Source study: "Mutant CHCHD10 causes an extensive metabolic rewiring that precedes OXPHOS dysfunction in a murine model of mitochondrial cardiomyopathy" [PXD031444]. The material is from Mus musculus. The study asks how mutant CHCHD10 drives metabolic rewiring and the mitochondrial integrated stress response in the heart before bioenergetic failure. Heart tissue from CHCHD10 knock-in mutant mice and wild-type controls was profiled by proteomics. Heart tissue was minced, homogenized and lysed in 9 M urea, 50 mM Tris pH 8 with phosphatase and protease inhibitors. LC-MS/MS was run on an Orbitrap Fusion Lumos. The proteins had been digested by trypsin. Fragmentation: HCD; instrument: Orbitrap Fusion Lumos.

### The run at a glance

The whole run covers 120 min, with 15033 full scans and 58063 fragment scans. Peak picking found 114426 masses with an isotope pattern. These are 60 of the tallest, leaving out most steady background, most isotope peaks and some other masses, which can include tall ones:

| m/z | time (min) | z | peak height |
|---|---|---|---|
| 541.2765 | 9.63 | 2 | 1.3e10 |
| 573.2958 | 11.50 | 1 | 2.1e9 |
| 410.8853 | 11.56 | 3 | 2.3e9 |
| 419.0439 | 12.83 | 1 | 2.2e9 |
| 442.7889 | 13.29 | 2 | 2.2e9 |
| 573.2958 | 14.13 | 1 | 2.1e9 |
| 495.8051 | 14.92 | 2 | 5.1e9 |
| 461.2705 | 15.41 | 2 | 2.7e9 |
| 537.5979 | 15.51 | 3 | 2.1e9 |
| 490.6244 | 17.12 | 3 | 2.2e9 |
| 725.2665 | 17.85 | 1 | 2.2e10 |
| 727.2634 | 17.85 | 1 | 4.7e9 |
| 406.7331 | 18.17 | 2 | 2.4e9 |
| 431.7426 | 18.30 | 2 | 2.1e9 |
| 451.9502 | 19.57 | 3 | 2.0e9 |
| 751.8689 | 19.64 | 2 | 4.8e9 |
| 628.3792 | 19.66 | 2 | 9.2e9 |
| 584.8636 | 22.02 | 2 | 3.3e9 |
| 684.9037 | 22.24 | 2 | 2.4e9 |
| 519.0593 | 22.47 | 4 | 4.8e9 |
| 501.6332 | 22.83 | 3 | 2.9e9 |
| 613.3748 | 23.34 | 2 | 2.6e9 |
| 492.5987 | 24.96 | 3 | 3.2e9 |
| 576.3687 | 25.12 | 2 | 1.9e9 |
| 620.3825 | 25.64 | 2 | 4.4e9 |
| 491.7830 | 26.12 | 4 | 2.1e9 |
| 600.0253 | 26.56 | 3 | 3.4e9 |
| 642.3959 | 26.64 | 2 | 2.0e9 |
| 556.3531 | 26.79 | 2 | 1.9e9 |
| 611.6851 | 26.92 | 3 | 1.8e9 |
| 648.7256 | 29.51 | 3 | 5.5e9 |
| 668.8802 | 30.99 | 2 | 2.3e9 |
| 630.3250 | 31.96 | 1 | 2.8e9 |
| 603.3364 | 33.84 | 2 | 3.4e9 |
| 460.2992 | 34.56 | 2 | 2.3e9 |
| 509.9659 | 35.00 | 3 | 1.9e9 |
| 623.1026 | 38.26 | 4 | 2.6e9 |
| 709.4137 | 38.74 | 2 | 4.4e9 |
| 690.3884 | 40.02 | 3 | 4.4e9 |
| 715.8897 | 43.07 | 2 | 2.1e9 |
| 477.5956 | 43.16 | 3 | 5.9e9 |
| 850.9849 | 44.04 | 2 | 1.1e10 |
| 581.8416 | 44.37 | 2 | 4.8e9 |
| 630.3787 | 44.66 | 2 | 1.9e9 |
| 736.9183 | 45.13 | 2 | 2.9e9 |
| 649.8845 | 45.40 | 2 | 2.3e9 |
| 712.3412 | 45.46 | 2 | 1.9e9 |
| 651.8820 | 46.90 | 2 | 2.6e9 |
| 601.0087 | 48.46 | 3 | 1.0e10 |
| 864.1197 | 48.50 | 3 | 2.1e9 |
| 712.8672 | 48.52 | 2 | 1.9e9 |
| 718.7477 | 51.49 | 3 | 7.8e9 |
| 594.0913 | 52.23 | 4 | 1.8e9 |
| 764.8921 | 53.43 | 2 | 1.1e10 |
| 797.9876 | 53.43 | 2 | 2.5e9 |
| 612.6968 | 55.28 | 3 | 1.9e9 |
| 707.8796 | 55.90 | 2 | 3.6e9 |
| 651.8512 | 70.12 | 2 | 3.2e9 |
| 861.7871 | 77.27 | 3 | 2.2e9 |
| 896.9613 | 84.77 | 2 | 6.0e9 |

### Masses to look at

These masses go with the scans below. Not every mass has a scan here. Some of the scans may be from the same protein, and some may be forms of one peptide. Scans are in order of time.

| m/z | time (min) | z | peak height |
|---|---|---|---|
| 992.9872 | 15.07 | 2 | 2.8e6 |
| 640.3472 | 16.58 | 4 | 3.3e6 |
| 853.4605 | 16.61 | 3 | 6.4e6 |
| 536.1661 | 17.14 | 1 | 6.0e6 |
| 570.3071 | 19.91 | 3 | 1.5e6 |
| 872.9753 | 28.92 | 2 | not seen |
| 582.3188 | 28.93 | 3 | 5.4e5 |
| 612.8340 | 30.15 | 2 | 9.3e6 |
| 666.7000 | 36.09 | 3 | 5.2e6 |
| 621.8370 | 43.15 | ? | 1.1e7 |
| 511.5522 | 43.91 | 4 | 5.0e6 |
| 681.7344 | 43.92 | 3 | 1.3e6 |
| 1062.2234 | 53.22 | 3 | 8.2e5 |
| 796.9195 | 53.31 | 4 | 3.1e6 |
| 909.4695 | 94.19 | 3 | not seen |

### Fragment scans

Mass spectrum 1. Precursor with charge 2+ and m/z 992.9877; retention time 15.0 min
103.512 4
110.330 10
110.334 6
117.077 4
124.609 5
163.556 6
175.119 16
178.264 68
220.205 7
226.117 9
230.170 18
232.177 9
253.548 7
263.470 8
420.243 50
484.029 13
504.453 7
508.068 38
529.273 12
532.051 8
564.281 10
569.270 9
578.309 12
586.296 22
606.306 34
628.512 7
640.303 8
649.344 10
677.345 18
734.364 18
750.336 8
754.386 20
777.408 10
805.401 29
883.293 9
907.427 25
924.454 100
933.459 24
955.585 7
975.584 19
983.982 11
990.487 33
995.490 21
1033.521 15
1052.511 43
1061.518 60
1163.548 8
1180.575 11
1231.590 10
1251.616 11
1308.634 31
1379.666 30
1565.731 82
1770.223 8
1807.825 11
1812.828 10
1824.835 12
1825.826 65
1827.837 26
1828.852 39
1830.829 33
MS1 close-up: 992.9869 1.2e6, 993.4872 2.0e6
Interpretation: (tmtpro)-DGEAGAQGAP(ox)GPAGPAGER [0.75]
Source protein: Collagen alpha-1(I) chain (Col1a1, P11087), if the peptide is right
Fragment ions:
103.512 4 ?
110.330 10 ?
110.334 6 ?
117.077 4 ?
124.609 5 ?
163.556 6 ?
175.119 16 y(1)
178.264 68 ?
220.205 7 ?
226.117 9 GPA internal
230.170 18 ?
232.177 9 ?
253.548 7 ?
263.470 8 ?
420.243 50 b(1)
484.029 13 ?
504.453 7 ?
508.068 38 ?
529.273 12 y(5)
532.051 8 ?
564.281 10 ?
569.270 9 y(6)-NH3
578.309 12 a(3)
586.296 22 y(6)
606.306 34 b(3)
628.512 7 ?
640.303 8 y(7)-NH3
649.344 10 a(4)
677.345 18 b(4)
734.364 18 b(5)
750.336 8 ?
754.386 20 y(8)
777.408 10 a(6)
805.401 29 b(6)
883.293 9 ?
907.427 25 y(10)-NH3
924.454 100 y(10)
933.459 24 b(7)
955.585 7 ?
975.584 19 ?
983.982 11 prec-H2O^2+
990.487 33 b(8)
995.490 21 y(11)
1033.521 15 a(9)
1052.511 43 y(12)
1061.518 60 b(9)
1163.548 8 y(13)-NH3
1180.575 11 y(13)
1231.590 10 b(11)
1251.616 11 y(14)
1308.634 31 y(15)
1379.666 30 y(16)
1565.731 82 y(18)
1770.223 8 ?
1807.825 11 ?
1812.828 10 ?
1824.835 12 ?
1825.826 65 ?
1827.837 26 ?
1828.852 39 ?
1830.829 33 ?

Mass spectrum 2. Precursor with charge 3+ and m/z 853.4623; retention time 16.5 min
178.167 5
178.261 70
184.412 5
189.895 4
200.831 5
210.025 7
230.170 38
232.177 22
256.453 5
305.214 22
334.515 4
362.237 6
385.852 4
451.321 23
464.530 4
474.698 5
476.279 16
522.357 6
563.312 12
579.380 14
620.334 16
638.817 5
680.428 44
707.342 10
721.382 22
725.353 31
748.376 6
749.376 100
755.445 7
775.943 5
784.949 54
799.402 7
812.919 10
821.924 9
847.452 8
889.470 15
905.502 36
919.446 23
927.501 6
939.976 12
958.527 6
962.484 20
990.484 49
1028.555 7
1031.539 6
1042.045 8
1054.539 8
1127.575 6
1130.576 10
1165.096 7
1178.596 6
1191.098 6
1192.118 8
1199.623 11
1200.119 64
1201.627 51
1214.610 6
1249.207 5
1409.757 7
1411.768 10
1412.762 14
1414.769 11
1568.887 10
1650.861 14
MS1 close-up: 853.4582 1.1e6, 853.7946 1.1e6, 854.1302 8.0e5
Interpretation: (tmtpro)-GNSGEP(ox)GAP(ox)GNK(tmtpro)GDTGAK(tmtpro) [0.75]
Source protein: Collagen alpha-1(I) chain (Col1a1, P11087), if the peptide is right
Fragment ions:
178.167 5 ?
178.261 70 ?
184.412 5 ?
189.895 4 ?
200.831 5 ?
210.025 7 ?
230.170 38 ?
232.177 22 ?
256.453 5 ?
305.214 22 whole tag
334.515 4 ?
362.237 6 b(1)
385.852 4 ?
451.321 23 y(1)
464.530 4 ?
474.698 5 ?
476.279 16 b(2)
522.357 6 y(2)
563.312 12 b(3)
579.380 14 y(3)
620.334 16 b(4)
638.817 5 ?
680.428 44 y(4)
707.342 10 ?
721.382 22 a(5)
725.353 31 ?
748.376 6 ?
749.376 100 b(5)
755.445 7 ?
775.943 5 y(10)-H2O^2+
784.949 54 y(10)^2+
799.402 7 ?
812.919 10 ?
821.924 9 ?
847.452 8 prec-H2O^3+
889.470 15 P(ox)GNK(tmtpro)GD internal
905.502 36 y(13)^2+
919.446 23 b(7)
927.501 6 ?
939.976 12 b(14)^2+
958.527 6 ?
962.484 20 a(8)
990.484 49 b(8)
1028.555 7 ?
1031.539 6 ?
1042.045 8 y(16)^2+
1054.539 8 b(17)^2+
1127.575 6 ?
1130.576 10 ?
1165.096 7 ?
1178.596 6 ?
1191.098 6 ?
1192.118 8 ?
1199.623 11 ?
1200.119 64 ?
1201.627 51 ?
1214.610 6 ?
1249.207 5 ?
1409.757 7 ?
1411.768 10 ?
1412.762 14 ?
1414.769 11 ?
1568.887 10 y(10)
1650.861 14 ?

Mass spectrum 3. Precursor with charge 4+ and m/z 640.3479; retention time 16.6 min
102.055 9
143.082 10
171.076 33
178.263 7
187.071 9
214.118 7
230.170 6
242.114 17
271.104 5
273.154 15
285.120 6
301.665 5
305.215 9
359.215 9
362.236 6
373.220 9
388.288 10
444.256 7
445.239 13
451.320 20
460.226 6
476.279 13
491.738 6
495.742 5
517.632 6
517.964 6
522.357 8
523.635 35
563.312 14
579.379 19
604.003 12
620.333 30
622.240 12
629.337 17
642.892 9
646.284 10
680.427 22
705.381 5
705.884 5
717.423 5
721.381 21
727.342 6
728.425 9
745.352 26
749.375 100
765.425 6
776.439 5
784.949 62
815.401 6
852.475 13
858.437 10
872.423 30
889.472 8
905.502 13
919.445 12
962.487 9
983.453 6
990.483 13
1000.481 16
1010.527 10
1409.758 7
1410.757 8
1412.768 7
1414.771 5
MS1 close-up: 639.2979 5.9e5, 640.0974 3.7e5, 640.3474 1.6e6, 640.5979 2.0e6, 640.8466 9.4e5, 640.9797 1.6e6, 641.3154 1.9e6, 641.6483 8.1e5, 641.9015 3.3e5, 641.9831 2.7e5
Interpretation: (tmtpro)-GNSGEP(ox)GAP(ox)GNK(tmtpro)GDTGAK(tmtpro) [0.75]
Source protein: Collagen alpha-1(I) chain (Col1a1, P11087), if the peptide is right
Fragment ions:
102.055 9 immonium E
143.082 10 P(ox)G-CO internal
171.076 33 P(ox)G internal
178.263 7 ?
187.071 9 GE internal
214.118 7 ?
230.170 6 ?
242.114 17 P(ox)GA internal
271.104 5 ?
273.154 15 ?
285.120 6 P(ox)GN internal
301.665 5 ?
305.215 9 whole tag
359.215 9 ?
362.236 6 b(1)
373.220 9 ?
388.288 10 ?
444.256 7 ?
445.239 13 ?
451.320 20 y(1)
460.226 6 ?
476.279 13 b(2)
491.738 6 ?
495.742 5 ?
517.632 6 ?
517.964 6 ?
522.357 8 y(2)
523.635 35 y(10)^3+
563.312 14 b(3)
579.379 19 y(3)
604.003 12 y(13)^3+
620.333 30 b(4)
622.240 12 ?
629.337 17 ?
642.892 9 y(7)^2+
646.284 10 ?
680.427 22 y(4)
705.381 5 ?
705.884 5 ?
717.423 5 P(ox)GNK(tmtpro) internal
721.381 21 a(5)
727.342 6 ?
728.425 9 y(9)^2+
745.352 26 ?
749.375 100 b(5)
765.425 6 ?
776.439 5 y(10)-NH3^2+
784.949 62 y(10)^2+
815.401 6 ?
852.475 13 y(6)
858.437 10 ?
872.423 30 ?
889.472 8 P(ox)GNK(tmtpro)GD internal
905.502 13 y(13)^2+
919.445 12 b(7)
962.487 9 a(8)
983.453 6 ?
990.483 13 b(8)
1000.481 16 ?
1010.527 10 ?
1409.758 7 ?
1410.757 8 ?
1412.768 7 ?
1414.771 5 ?

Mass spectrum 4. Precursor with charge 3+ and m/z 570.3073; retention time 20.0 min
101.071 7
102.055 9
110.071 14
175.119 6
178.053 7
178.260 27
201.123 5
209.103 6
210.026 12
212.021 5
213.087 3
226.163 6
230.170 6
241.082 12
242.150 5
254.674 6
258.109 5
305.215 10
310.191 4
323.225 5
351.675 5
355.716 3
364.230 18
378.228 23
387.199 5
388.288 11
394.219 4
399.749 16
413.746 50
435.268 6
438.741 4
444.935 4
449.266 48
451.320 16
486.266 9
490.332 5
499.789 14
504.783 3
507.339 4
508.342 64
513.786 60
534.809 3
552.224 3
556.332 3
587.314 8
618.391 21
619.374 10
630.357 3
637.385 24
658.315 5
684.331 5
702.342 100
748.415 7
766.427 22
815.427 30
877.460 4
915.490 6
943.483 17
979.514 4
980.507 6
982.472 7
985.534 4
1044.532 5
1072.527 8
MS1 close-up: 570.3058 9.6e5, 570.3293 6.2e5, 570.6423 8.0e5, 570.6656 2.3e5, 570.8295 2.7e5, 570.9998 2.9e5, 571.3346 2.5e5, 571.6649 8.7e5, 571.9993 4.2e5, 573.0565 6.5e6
Interpretation: TREVTDLQEEGK(tmtpro) [0.99]
Source protein: Beta-parvin (Parvb, Q9ES46)
Fragment ions:
101.071 7 immonium Q
102.055 9 immonium E
110.071 14 ?
175.119 6 ?
178.053 7 ?
178.260 27 ?
201.123 5 VT internal
209.103 6 ?
210.026 12 ?
212.021 5 ?
213.087 3 ?
226.163 6 y(1)^2+
230.170 6 ?
241.082 12 ?
242.150 5 LQ internal
254.674 6 y(2)^2+
258.109 5 QE internal
305.215 10 whole tag
310.191 4 y(3)-H2O^2+
323.225 5 ?
351.675 5 b(6)^2+
355.716 3 ?
364.230 18 ?
378.228 23 ?
387.199 5 b(3)
388.288 11 ?
394.219 4 ?
399.749 16 ?
413.746 50 ?
435.268 6 ?
438.741 4 y(5)-H2O^2+
444.935 4 ?
449.266 48 ?
451.320 16 y(1)
486.266 9 b(4)
490.332 5 y(2)-H2O
499.789 14 ?
504.783 3 ?
507.339 4 ?
508.342 64 y(2)
513.786 60 ?
534.809 3 ?
552.224 3 ?
556.332 3 ?
587.314 8 b(5)
618.391 21 ?
619.374 10 y(3)-H2O
630.357 3 ?
637.385 24 y(3)
658.315 5 ?
684.331 5 b(6)-H2O
702.342 100 b(6)
748.415 7 y(4)-H2O
766.427 22 y(4)
815.427 30 b(7)
877.460 4 y(5)-NH3
915.490 6 a(8)
943.483 17 b(8)
979.514 4 ?
980.507 6 ?
982.472 7 ?
985.534 4 ?
1044.532 5 a(9)
1072.527 8 b(9)

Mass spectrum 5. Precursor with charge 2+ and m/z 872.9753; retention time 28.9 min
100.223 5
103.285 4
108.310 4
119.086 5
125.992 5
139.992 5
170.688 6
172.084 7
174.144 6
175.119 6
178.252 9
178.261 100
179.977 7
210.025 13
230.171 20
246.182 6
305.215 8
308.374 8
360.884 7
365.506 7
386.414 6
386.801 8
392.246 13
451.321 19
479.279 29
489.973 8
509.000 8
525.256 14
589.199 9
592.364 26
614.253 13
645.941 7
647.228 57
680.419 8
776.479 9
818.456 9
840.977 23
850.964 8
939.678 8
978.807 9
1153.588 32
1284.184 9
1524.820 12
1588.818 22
Interpretation: (tmtpro)-SSLPEC(cam)STQK(tmtpro) [0.99]
Source protein: Apoptotic chromatin condensation inducer in the nucleus (Acin1, Q9JIX8)
Fragment ions:
100.223 5 ?
103.285 4 ?
108.310 4 ?
119.086 5 ?
125.992 5 ?
139.992 5 ?
170.688 6 ?
172.084 7 ?
174.144 6 ?
175.119 6 ?
178.252 9 ?
178.261 100 ?
179.977 7 ?
210.025 13 ?
230.171 20 ?
246.182 6 ?
305.215 8 whole tag
308.374 8 ?
360.884 7 ?
365.506 7 ?
386.414 6 ?
386.801 8 ?
392.246 13 b(1)
451.321 19 y(1)
479.279 29 b(2)
489.973 8 ?
509.000 8 ?
525.256 14 ?
589.199 9 ?
592.364 26 b(3)
614.253 13 ?
645.941 7 ?
647.228 57 ?
680.419 8 y(3)
776.479 9 ?
818.456 9 b(5)
840.977 23 ?
850.964 8 ?
939.678 8 ?
978.807 9 ?
1153.588 32 y(7)
1284.184 9 ?
1524.820 12 ?
1588.818 22 ?

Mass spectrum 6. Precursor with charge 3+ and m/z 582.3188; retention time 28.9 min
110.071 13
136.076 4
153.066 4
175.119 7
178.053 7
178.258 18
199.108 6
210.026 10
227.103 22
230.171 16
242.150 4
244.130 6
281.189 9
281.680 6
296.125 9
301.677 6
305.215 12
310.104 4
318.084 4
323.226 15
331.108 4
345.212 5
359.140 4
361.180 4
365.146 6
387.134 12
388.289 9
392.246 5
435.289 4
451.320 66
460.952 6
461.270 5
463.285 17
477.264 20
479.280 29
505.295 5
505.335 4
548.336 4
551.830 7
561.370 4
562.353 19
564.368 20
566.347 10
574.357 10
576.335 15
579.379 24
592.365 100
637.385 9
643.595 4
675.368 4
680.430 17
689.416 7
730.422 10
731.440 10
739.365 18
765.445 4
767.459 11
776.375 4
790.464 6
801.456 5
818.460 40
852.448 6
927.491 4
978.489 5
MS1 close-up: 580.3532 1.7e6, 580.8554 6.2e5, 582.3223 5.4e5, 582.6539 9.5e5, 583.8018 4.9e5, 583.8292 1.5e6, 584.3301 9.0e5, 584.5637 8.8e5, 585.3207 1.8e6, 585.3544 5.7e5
The same neutral mass as scan 5, at another charge and at about the same time. The peaks in common include scan 5's b(1), b(2), b(3), b(5), y(1) and y(3).
Interpretation: (tmtpro)-SSLPEC(cam)STQK(tmtpro) [0.99]
Source protein: Apoptotic chromatin condensation inducer in the nucleus (Acin1, Q9JIX8)
Fragment ions:
110.071 13 ?
136.076 4 ?
153.066 4 ?
175.119 7 ?
178.053 7 ?
178.258 18 ?
199.108 6 PE-CO internal
210.026 10 ?
227.103 22 PE internal
230.171 16 ?
242.150 4 ?
244.130 6 ?
281.189 9 ?
281.680 6 y(2)-NH3^2+
296.125 9 ?
301.677 6 ?
305.215 12 whole tag
310.104 4 ?
318.084 4 ?
323.226 15 ?
331.108 4 ?
345.212 5 ?
359.140 4 ?
361.180 4 ?
365.146 6 ?
387.134 12 PEC(cam) internal
388.289 9 ?
392.246 5 b(1)
435.289 4 ?
451.320 66 y(1)
460.952 6 ?
461.270 5 b(2)-H2O
463.285 17 ?
477.264 20 ?
479.280 29 b(2)
505.295 5 ?
505.335 4 ?
548.336 4 ?
551.830 7 ?
561.370 4 y(2)-H2O
562.353 19 y(2)-NH3
564.368 20 a(3)
566.347 10 ?
574.357 10 b(3)-H2O
576.335 15 ?
579.379 24 y(2)
592.365 100 b(3)
637.385 9 ?
643.595 4 ?
675.368 4 ?
680.430 17 y(3)
689.416 7 b(4)
730.422 10 ?
731.440 10 ?
739.365 18 ?
765.445 4 ?
767.459 11 y(4)
776.375 4 ?
790.464 6 a(5)
801.456 5 ?
818.460 40 b(5)
852.448 6 ?
927.491 4 y(5)
978.489 5 b(6)

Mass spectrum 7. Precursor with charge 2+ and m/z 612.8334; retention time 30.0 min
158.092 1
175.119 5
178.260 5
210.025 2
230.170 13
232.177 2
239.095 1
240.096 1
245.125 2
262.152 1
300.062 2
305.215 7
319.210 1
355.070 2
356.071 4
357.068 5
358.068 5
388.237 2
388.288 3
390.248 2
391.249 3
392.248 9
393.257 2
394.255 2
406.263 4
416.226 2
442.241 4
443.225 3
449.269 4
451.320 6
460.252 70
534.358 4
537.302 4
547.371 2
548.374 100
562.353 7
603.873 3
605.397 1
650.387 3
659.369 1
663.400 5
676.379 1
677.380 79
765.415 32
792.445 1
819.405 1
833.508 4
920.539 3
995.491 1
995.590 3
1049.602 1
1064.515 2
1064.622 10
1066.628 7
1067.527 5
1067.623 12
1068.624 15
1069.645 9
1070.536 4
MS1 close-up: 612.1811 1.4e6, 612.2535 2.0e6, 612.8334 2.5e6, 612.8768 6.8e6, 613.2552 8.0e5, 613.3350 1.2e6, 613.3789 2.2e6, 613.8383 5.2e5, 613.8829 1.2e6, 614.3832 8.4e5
Interpretation: (tmtpro)-TMIDPTSR [0.99]
Source protein: Beta-parvin (Parvb, Q9ES46)
Fragment ions:
158.092 1 y(1)-NH3
175.119 5 y(1)
178.260 5 ?
210.025 2 ?
230.170 13 ?
232.177 2 ?
239.095 1 ?
240.096 1 ?
245.125 2 y(2)-NH3
262.152 1 y(2)
300.062 2 ?
305.215 7 whole tag
319.210 1 ?
355.070 2 ?
356.071 4 ?
357.068 5 ?
358.068 5 ?
388.237 2 ?
388.288 3 ?
390.248 2 ?
391.249 3 ?
392.248 9 ?
393.257 2 ?
394.255 2 ?
406.263 4 b(1)
416.226 2 ?
442.241 4 y(4)-H2O
443.225 3 y(4)-NH3
449.269 4 ?
451.320 6 ?
460.252 70 y(4)
534.358 4 ?
537.302 4 b(2)
547.371 2 ?
548.374 100 ?
562.353 7 ?
603.873 3 ?
605.397 1 ?
650.387 3 b(3)
659.369 1 ?
663.400 5 ?
676.379 1 ?
677.380 79 ?
765.415 32 b(4)
792.445 1 ?
819.405 1 y(7)
833.508 4 ?
920.539 3 ?
995.491 1 ?
995.590 3 ?
1049.602 1 ?
1064.515 2 ?
1064.622 10 ?
1066.628 7 ?
1067.527 5 ?
1067.623 12 ?
1068.624 15 ?
1069.645 9 ?
1070.536 4 ?

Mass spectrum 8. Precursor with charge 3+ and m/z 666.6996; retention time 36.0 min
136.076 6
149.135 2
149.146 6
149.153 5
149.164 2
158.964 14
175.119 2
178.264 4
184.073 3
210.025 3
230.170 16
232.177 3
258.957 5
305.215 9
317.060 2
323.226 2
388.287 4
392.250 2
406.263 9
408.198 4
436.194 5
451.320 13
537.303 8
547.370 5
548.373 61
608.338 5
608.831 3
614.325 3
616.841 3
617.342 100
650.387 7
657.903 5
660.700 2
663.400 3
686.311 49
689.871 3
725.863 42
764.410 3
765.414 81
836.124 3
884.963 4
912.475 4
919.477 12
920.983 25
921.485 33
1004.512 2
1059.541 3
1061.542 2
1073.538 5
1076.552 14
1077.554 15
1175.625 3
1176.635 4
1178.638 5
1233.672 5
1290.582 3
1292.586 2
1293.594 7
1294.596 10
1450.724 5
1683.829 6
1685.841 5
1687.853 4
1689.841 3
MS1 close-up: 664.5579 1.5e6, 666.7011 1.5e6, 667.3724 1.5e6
Against scan 7, the neutral mass is about 773.42 Da heavier. Recurring here: scan 7's b(1), b(2), b(3) and b(4). Moved by the same mass: scan 7's y(4) to 1233.672 (y(8) here).
Interpretation: (tmtpro)-TMIDPTSREDPK(tmtpro) [0.99]
Source protein: Beta-parvin (Parvb, Q9ES46)
Fragment ions:
136.076 6 ?
149.135 2 ?
149.146 6 ?
149.153 5 ?
149.164 2 ?
158.964 14 ?
175.119 2 ?
178.264 4 ?
184.073 3 ?
210.025 3 ?
230.170 16 ?
232.177 3 ?
258.957 5 ?
305.215 9 whole tag
317.060 2 ?
323.226 2 ?
388.287 4 ?
392.250 2 ?
406.263 9 b(1)
408.198 4 ?
436.194 5 ?
451.320 13 y(1)
537.303 8 b(2)
547.370 5 ?
548.373 61 y(2)
608.338 5 y(8)-H2O^2+
608.831 3 y(8)-NH3^2+
614.325 3 ?
616.841 3 ?
617.342 100 y(8)^2+
650.387 7 b(3)
657.903 5 ?
660.700 2 prec-H2O^3+
663.400 3 y(3)
686.311 49 PTSRED internal
689.871 3 ?
725.863 42 b(10)^2+
764.410 3 ?
765.414 81 b(4)
836.124 3 ?
884.963 4 ?
912.475 4 ?
919.477 12 ?
920.983 25 ?
921.485 33 ?
1004.512 2 ?
1059.541 3 ?
1061.542 2 ?
1073.538 5 ?
1076.552 14 ?
1077.554 15 ?
1175.625 3 ?
1176.635 4 ?
1178.638 5 ?
1233.672 5 y(8)
1290.582 3 ?
1292.586 2 ?
1293.594 7 ?
1294.596 10 ?
1450.724 5 b(10)
1683.829 6 ?
1685.841 5 ?
1687.853 4 ?
1689.841 3 ?

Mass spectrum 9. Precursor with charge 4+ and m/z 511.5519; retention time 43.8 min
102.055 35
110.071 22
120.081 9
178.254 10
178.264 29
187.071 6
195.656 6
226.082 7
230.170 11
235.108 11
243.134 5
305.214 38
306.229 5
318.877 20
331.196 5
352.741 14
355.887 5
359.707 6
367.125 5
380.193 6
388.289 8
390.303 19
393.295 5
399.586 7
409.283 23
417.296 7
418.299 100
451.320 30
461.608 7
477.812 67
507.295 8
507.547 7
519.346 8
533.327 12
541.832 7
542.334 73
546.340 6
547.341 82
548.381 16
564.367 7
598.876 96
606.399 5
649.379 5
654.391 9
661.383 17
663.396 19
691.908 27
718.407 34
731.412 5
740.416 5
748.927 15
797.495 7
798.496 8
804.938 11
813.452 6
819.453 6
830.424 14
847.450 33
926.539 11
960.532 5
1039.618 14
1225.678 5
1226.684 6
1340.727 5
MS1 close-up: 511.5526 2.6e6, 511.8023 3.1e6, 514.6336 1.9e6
Interpretation: (tmtpro)-LENGELEHIRPK(tmtpro) [0.99]
Source protein: Platelet-activating factor acetylhydrolase IB subunit alpha1 (Pafah1b3, Q61205)
Fragment ions:
102.055 35 immonium E
110.071 22 immonium H
120.081 9 ?
178.254 10 ?
178.264 29 ?
187.071 6 GE internal
195.656 6 ?
226.082 7 ?
230.170 11 ?
235.108 11 ?
243.134 5 EL internal
305.214 38 whole tag
306.229 5 ?
318.877 20 y(5)^3+
331.196 5 ?
352.741 14 y(3)^2+
355.887 5 ?
359.707 6 ?
367.125 5 ?
380.193 6 LEH internal
388.289 8 ?
390.303 19 a(1)
393.295 5 ?
399.586 7 y(7)^3+
409.283 23 y(4)^2+
417.296 7 ?
418.299 100 b(1)
451.320 30 y(1)
461.608 7 y(9)^3+
477.812 67 y(5)^2+
507.295 8 prec-NH3^4+
507.547 7 prec-NH3^4+ M+1
519.346 8 a(2)
533.327 12 y(6)-H2O^2+
541.832 7 ?
542.334 73 y(6)^2+
546.340 6 ?
547.341 82 b(2)
548.381 16 ?
564.367 7 ?
598.876 96 y(7)^2+
606.399 5 ?
649.379 5 ?
654.391 9 y(8)-H2O^2+
661.383 17 b(3)
663.396 19 y(8)^2+
691.908 27 y(9)^2+
718.407 34 b(4)
731.412 5 ?
740.416 5 y(10)-NH3^2+
748.927 15 y(10)^2+
797.495 7 ?
798.496 8 ?
804.938 11 y(11)-NH3^2+
813.452 6 y(11)^2+
819.453 6 a(5)
830.424 14 b(5)-NH3
847.450 33 b(5)
926.539 11 ?
960.532 5 b(6)
1039.618 14 ?
1225.678 5 ?
1226.684 6 ?
1340.727 5 ?

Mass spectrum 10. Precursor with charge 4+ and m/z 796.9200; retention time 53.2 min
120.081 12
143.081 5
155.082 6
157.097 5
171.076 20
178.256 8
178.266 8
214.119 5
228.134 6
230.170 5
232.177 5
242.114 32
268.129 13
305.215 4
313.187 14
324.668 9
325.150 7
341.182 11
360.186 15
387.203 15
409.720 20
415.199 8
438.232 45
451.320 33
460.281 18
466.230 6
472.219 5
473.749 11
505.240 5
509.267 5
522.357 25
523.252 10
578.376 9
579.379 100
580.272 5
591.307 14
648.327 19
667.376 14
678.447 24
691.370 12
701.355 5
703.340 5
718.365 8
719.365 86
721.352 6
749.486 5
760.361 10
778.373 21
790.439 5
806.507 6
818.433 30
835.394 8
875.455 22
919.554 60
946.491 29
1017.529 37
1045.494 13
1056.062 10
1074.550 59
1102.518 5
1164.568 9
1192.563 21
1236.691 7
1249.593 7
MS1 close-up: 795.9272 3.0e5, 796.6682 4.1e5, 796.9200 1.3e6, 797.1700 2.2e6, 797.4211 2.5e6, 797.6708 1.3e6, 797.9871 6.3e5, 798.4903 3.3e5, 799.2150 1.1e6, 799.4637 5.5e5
Interpretation: (tmtpro)-GNDGAVGAAGPP(ox)GPTGPTGPP(ox)GFP(ox)GAVGAK(tmtpro) [0.55]
Source protein: Collagen alpha-1(I) chain (Col1a1, P11087), if the peptide is right
Fragment ions:
120.081 12 immonium F
143.081 5 AA internal
155.082 6 GP internal
157.097 5 VG internal
171.076 20 P(ox)G internal
178.256 8 ?
178.266 8 ?
214.119 5 ?
228.134 6 GAV internal
230.170 5 ?
232.177 5 ?
242.114 32 P(ox)GA internal
268.129 13 GPP(ox) internal
305.215 4 whole tag
313.187 14 ?
324.668 9 ?
325.150 7 GPP(ox)G internal
341.182 11 P(ox)GAV internal
360.186 15 ?
387.203 15 ?
409.720 20 ?
415.199 8 PP(ox)GF internal
438.232 45 ?
451.320 33 y(1)
460.281 18 y(7)^2+
466.230 6 PP(ox)GPT internal
472.219 5 ?
473.749 11 ?
505.240 5 ?
509.267 5 ?
522.357 25 y(2)
523.252 10 PP(ox)GPTG internal
578.376 9 ?
579.379 100 y(3)
580.272 5 ?
591.307 14 b(3)
648.327 19 b(4)
667.376 14 y(11)^2+
678.447 24 y(4)
691.370 12 a(5)
701.355 5 b(5)-H2O
703.340 5 ?
718.365 8 ?
719.365 86 b(5)
721.352 6 ?
749.486 5 y(5)
760.361 10 ?
778.373 21 ?
790.439 5 a(6)
806.507 6 y(6)
818.433 30 b(6)
835.394 8 ?
875.455 22 b(7)
919.554 60 y(7)
946.491 29 b(8)
1017.529 37 b(9)
1045.494 13 ?
1056.062 10 y(20)^2+
1074.550 59 b(10)
1102.518 5 ?
1164.568 9 ?
1192.563 21 ?
1236.691 7 y(10)
1249.593 7 ?

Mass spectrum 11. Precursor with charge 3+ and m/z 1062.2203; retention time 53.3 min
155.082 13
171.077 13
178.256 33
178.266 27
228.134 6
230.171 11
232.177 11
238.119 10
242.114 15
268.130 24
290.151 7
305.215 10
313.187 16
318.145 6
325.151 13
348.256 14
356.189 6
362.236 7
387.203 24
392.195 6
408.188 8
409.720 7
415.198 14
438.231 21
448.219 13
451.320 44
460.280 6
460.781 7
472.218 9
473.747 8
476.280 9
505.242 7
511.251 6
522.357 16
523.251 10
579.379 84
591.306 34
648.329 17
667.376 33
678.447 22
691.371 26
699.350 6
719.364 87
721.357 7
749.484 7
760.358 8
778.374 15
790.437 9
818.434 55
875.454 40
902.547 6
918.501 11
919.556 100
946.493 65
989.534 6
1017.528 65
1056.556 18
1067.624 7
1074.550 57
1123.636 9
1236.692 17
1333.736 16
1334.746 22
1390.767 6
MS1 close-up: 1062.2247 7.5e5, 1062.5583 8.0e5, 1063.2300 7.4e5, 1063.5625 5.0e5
Interpretation: (tmtpro)-GNDGAVGAAGPP(ox)GPTGPTGPP(ox)GFP(ox)GAVGAK(tmtpro) [0.60]
Source protein: Collagen alpha-1(I) chain (Col1a1, P11087), if the peptide is right
Fragment ions:
155.082 13 GP internal
171.077 13 P(ox)G internal
178.256 33 ?
178.266 27 ?
228.134 6 GAV internal
230.171 11 ?
232.177 11 ?
238.119 10 ?
242.114 15 P(ox)GA internal
268.130 24 GPP(ox) internal
290.151 7 ?
305.215 10 whole tag
313.187 16 ?
318.145 6 P(ox)GF internal
325.151 13 GPP(ox)G internal
348.256 14 ?
356.189 6 ?
362.236 7 b(1)
387.203 24 ?
392.195 6 ?
408.188 8 ?
409.720 7 ?
415.198 14 PP(ox)GF internal
438.231 21 ?
448.219 13 ?
451.320 44 y(1)
460.280 6 y(7)^2+
460.781 7 y(7)^2+ M+1
472.218 9 ?
473.747 8 ?
476.280 9 b(2)
505.242 7 ?
511.251 6 PTGPTG internal
522.357 16 y(2)
523.251 10 PP(ox)GPTG internal
579.379 84 y(3)
591.306 34 b(3)
648.329 17 b(4)
667.376 33 y(11)^2+
678.447 22 y(4)
691.371 26 a(5)
699.350 6 ?
719.364 87 b(5)
721.357 7 ?
749.484 7 y(5)
760.358 8 ?
778.374 15 ?
790.437 9 a(6)
818.434 55 b(6)
875.454 40 b(7)
902.547 6 ?
918.501 11 a(8)
919.556 100 y(7)
946.493 65 b(8)
989.534 6 a(9)
1017.528 65 b(9)
1056.556 18 prec-NH3^3+
1067.624 7 ?
1074.550 57 b(10)
1123.636 9 y(9)
1236.692 17 y(10)
1333.736 16 y(11)
1334.746 22 y(11) M+1
1390.767 6 y(12)

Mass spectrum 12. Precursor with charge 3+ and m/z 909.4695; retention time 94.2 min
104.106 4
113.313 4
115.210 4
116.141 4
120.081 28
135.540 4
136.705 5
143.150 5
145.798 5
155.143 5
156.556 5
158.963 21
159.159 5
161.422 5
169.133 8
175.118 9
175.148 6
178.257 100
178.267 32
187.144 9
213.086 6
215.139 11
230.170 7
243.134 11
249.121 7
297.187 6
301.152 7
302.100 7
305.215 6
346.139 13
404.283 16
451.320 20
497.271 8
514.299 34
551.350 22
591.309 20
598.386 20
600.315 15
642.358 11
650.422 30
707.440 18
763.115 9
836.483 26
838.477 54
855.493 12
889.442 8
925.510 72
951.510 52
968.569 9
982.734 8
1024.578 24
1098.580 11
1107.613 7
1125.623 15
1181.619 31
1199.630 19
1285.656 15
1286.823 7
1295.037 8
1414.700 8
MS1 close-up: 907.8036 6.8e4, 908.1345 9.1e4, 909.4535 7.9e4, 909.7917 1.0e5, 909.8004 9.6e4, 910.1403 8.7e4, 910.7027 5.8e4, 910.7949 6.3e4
Interpretation: (tmtpro)-VFVGEDFTIEC(cam)TVSPVQPLER [0.90]
Source protein: Intercellular adhesion molecule 2 (Icam2, P35330)
Fragment ions:
104.106 4 ?
113.313 4 ?
115.210 4 ?
116.141 4 ?
120.081 28 immonium F
135.540 4 ?
136.705 5 ?
143.150 5 ?
145.798 5 ?
155.143 5 ?
156.556 5 ?
158.963 21 ?
159.159 5 ?
161.422 5 ?
169.133 8 ?
175.118 9 y(1)
175.148 6 ?
178.257 100 ?
178.267 32 ?
187.144 9 TI-CO internal
213.086 6 ?
215.139 11 TI internal
230.170 7 ?
243.134 11 IE internal
249.121 7 FT internal
297.187 6 ?
301.152 7 ?
302.100 7 GED internal
305.215 6 whole tag
346.139 13 ?
404.283 16 b(1)
451.320 20 ?
497.271 8 y(4)-NH3
514.299 34 y(4)
551.350 22 b(2)
591.309 20 ?
598.386 20 ?
600.315 15 ?
642.358 11 y(5)
650.422 30 b(3)
707.440 18 b(4)
763.115 9 ?
836.483 26 b(5)
838.477 54 y(7)
855.493 12 ?
889.442 8 ?
925.510 72 y(8)
951.510 52 b(6)
968.569 9 ?
982.734 8 ?
1024.578 24 y(9)
1098.580 11 b(7)
1107.613 7 y(10)-H2O
1125.623 15 y(10)
1181.619 31 b(8)-H2O
1199.630 19 b(8)
1285.656 15 y(11)
1286.823 7 ?
1295.037 8 ?
1414.700 8 y(12)

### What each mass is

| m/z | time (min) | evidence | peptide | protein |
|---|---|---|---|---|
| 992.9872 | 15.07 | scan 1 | (tmtpro)-DGEAGAQGAP(ox)GPAGPAGER (uncertain) | Col1a1, if the peptide is right |
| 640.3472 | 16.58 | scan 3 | (tmtpro)-GNSGEP(ox)GAP(ox)GNK(tmtpro)GDTGAK(tmtpro) (uncertain) | Col1a1, if the peptide is right |
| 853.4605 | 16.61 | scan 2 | (tmtpro)-GNSGEP(ox)GAP(ox)GNK(tmtpro)GDTGAK(tmtpro) (uncertain) | Col1a1, if the peptide is right |
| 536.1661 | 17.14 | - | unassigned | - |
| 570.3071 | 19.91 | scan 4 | TREVTDLQEEGK(tmtpro) | Parvb |
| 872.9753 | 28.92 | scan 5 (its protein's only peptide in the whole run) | (tmtpro)-SSLPEC(cam)STQK(tmtpro) | Acin1 (rests on one peptide) |
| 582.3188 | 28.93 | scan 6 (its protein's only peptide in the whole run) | (tmtpro)-SSLPEC(cam)STQK(tmtpro) | Acin1 (rests on one peptide) |
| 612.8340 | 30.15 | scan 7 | (tmtpro)-TMIDPTSR | Parvb |
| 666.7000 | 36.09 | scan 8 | (tmtpro)-TMIDPTSREDPK(tmtpro) | Parvb |
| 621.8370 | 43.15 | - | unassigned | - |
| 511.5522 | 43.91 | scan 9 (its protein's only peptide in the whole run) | (tmtpro)-LENGELEHIRPK(tmtpro) | Pafah1b3 (rests on one peptide) |
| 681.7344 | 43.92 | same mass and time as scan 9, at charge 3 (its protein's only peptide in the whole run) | (tmtpro)-LENGELEHIRPK(tmtpro) | Pafah1b3 (rests on one peptide) |
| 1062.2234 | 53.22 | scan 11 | (tmtpro)-GNDGAVGAAGPP(ox)GPTGPTGPP(ox)GFP(ox)GAVGAK(tmtpro) (uncertain) | Col1a1, if the peptide is right |
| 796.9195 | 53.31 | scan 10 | (tmtpro)-GNDGAVGAAGPP(ox)GPTGPTGPP(ox)GFP(ox)GAVGAK(tmtpro) (uncertain) | Col1a1, if the peptide is right |
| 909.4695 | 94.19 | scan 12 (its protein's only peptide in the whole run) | (tmtpro)-VFVGEDFTIEC(cam)TVSPVQPLER | Icam2 (rests on one peptide) |

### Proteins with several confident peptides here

- Scans 4, 7 and 8: 3 peptides of Beta-parvin (Parvb, Q9ES46). These scans cover residues 36-47 and 75-86 of its 365 residues.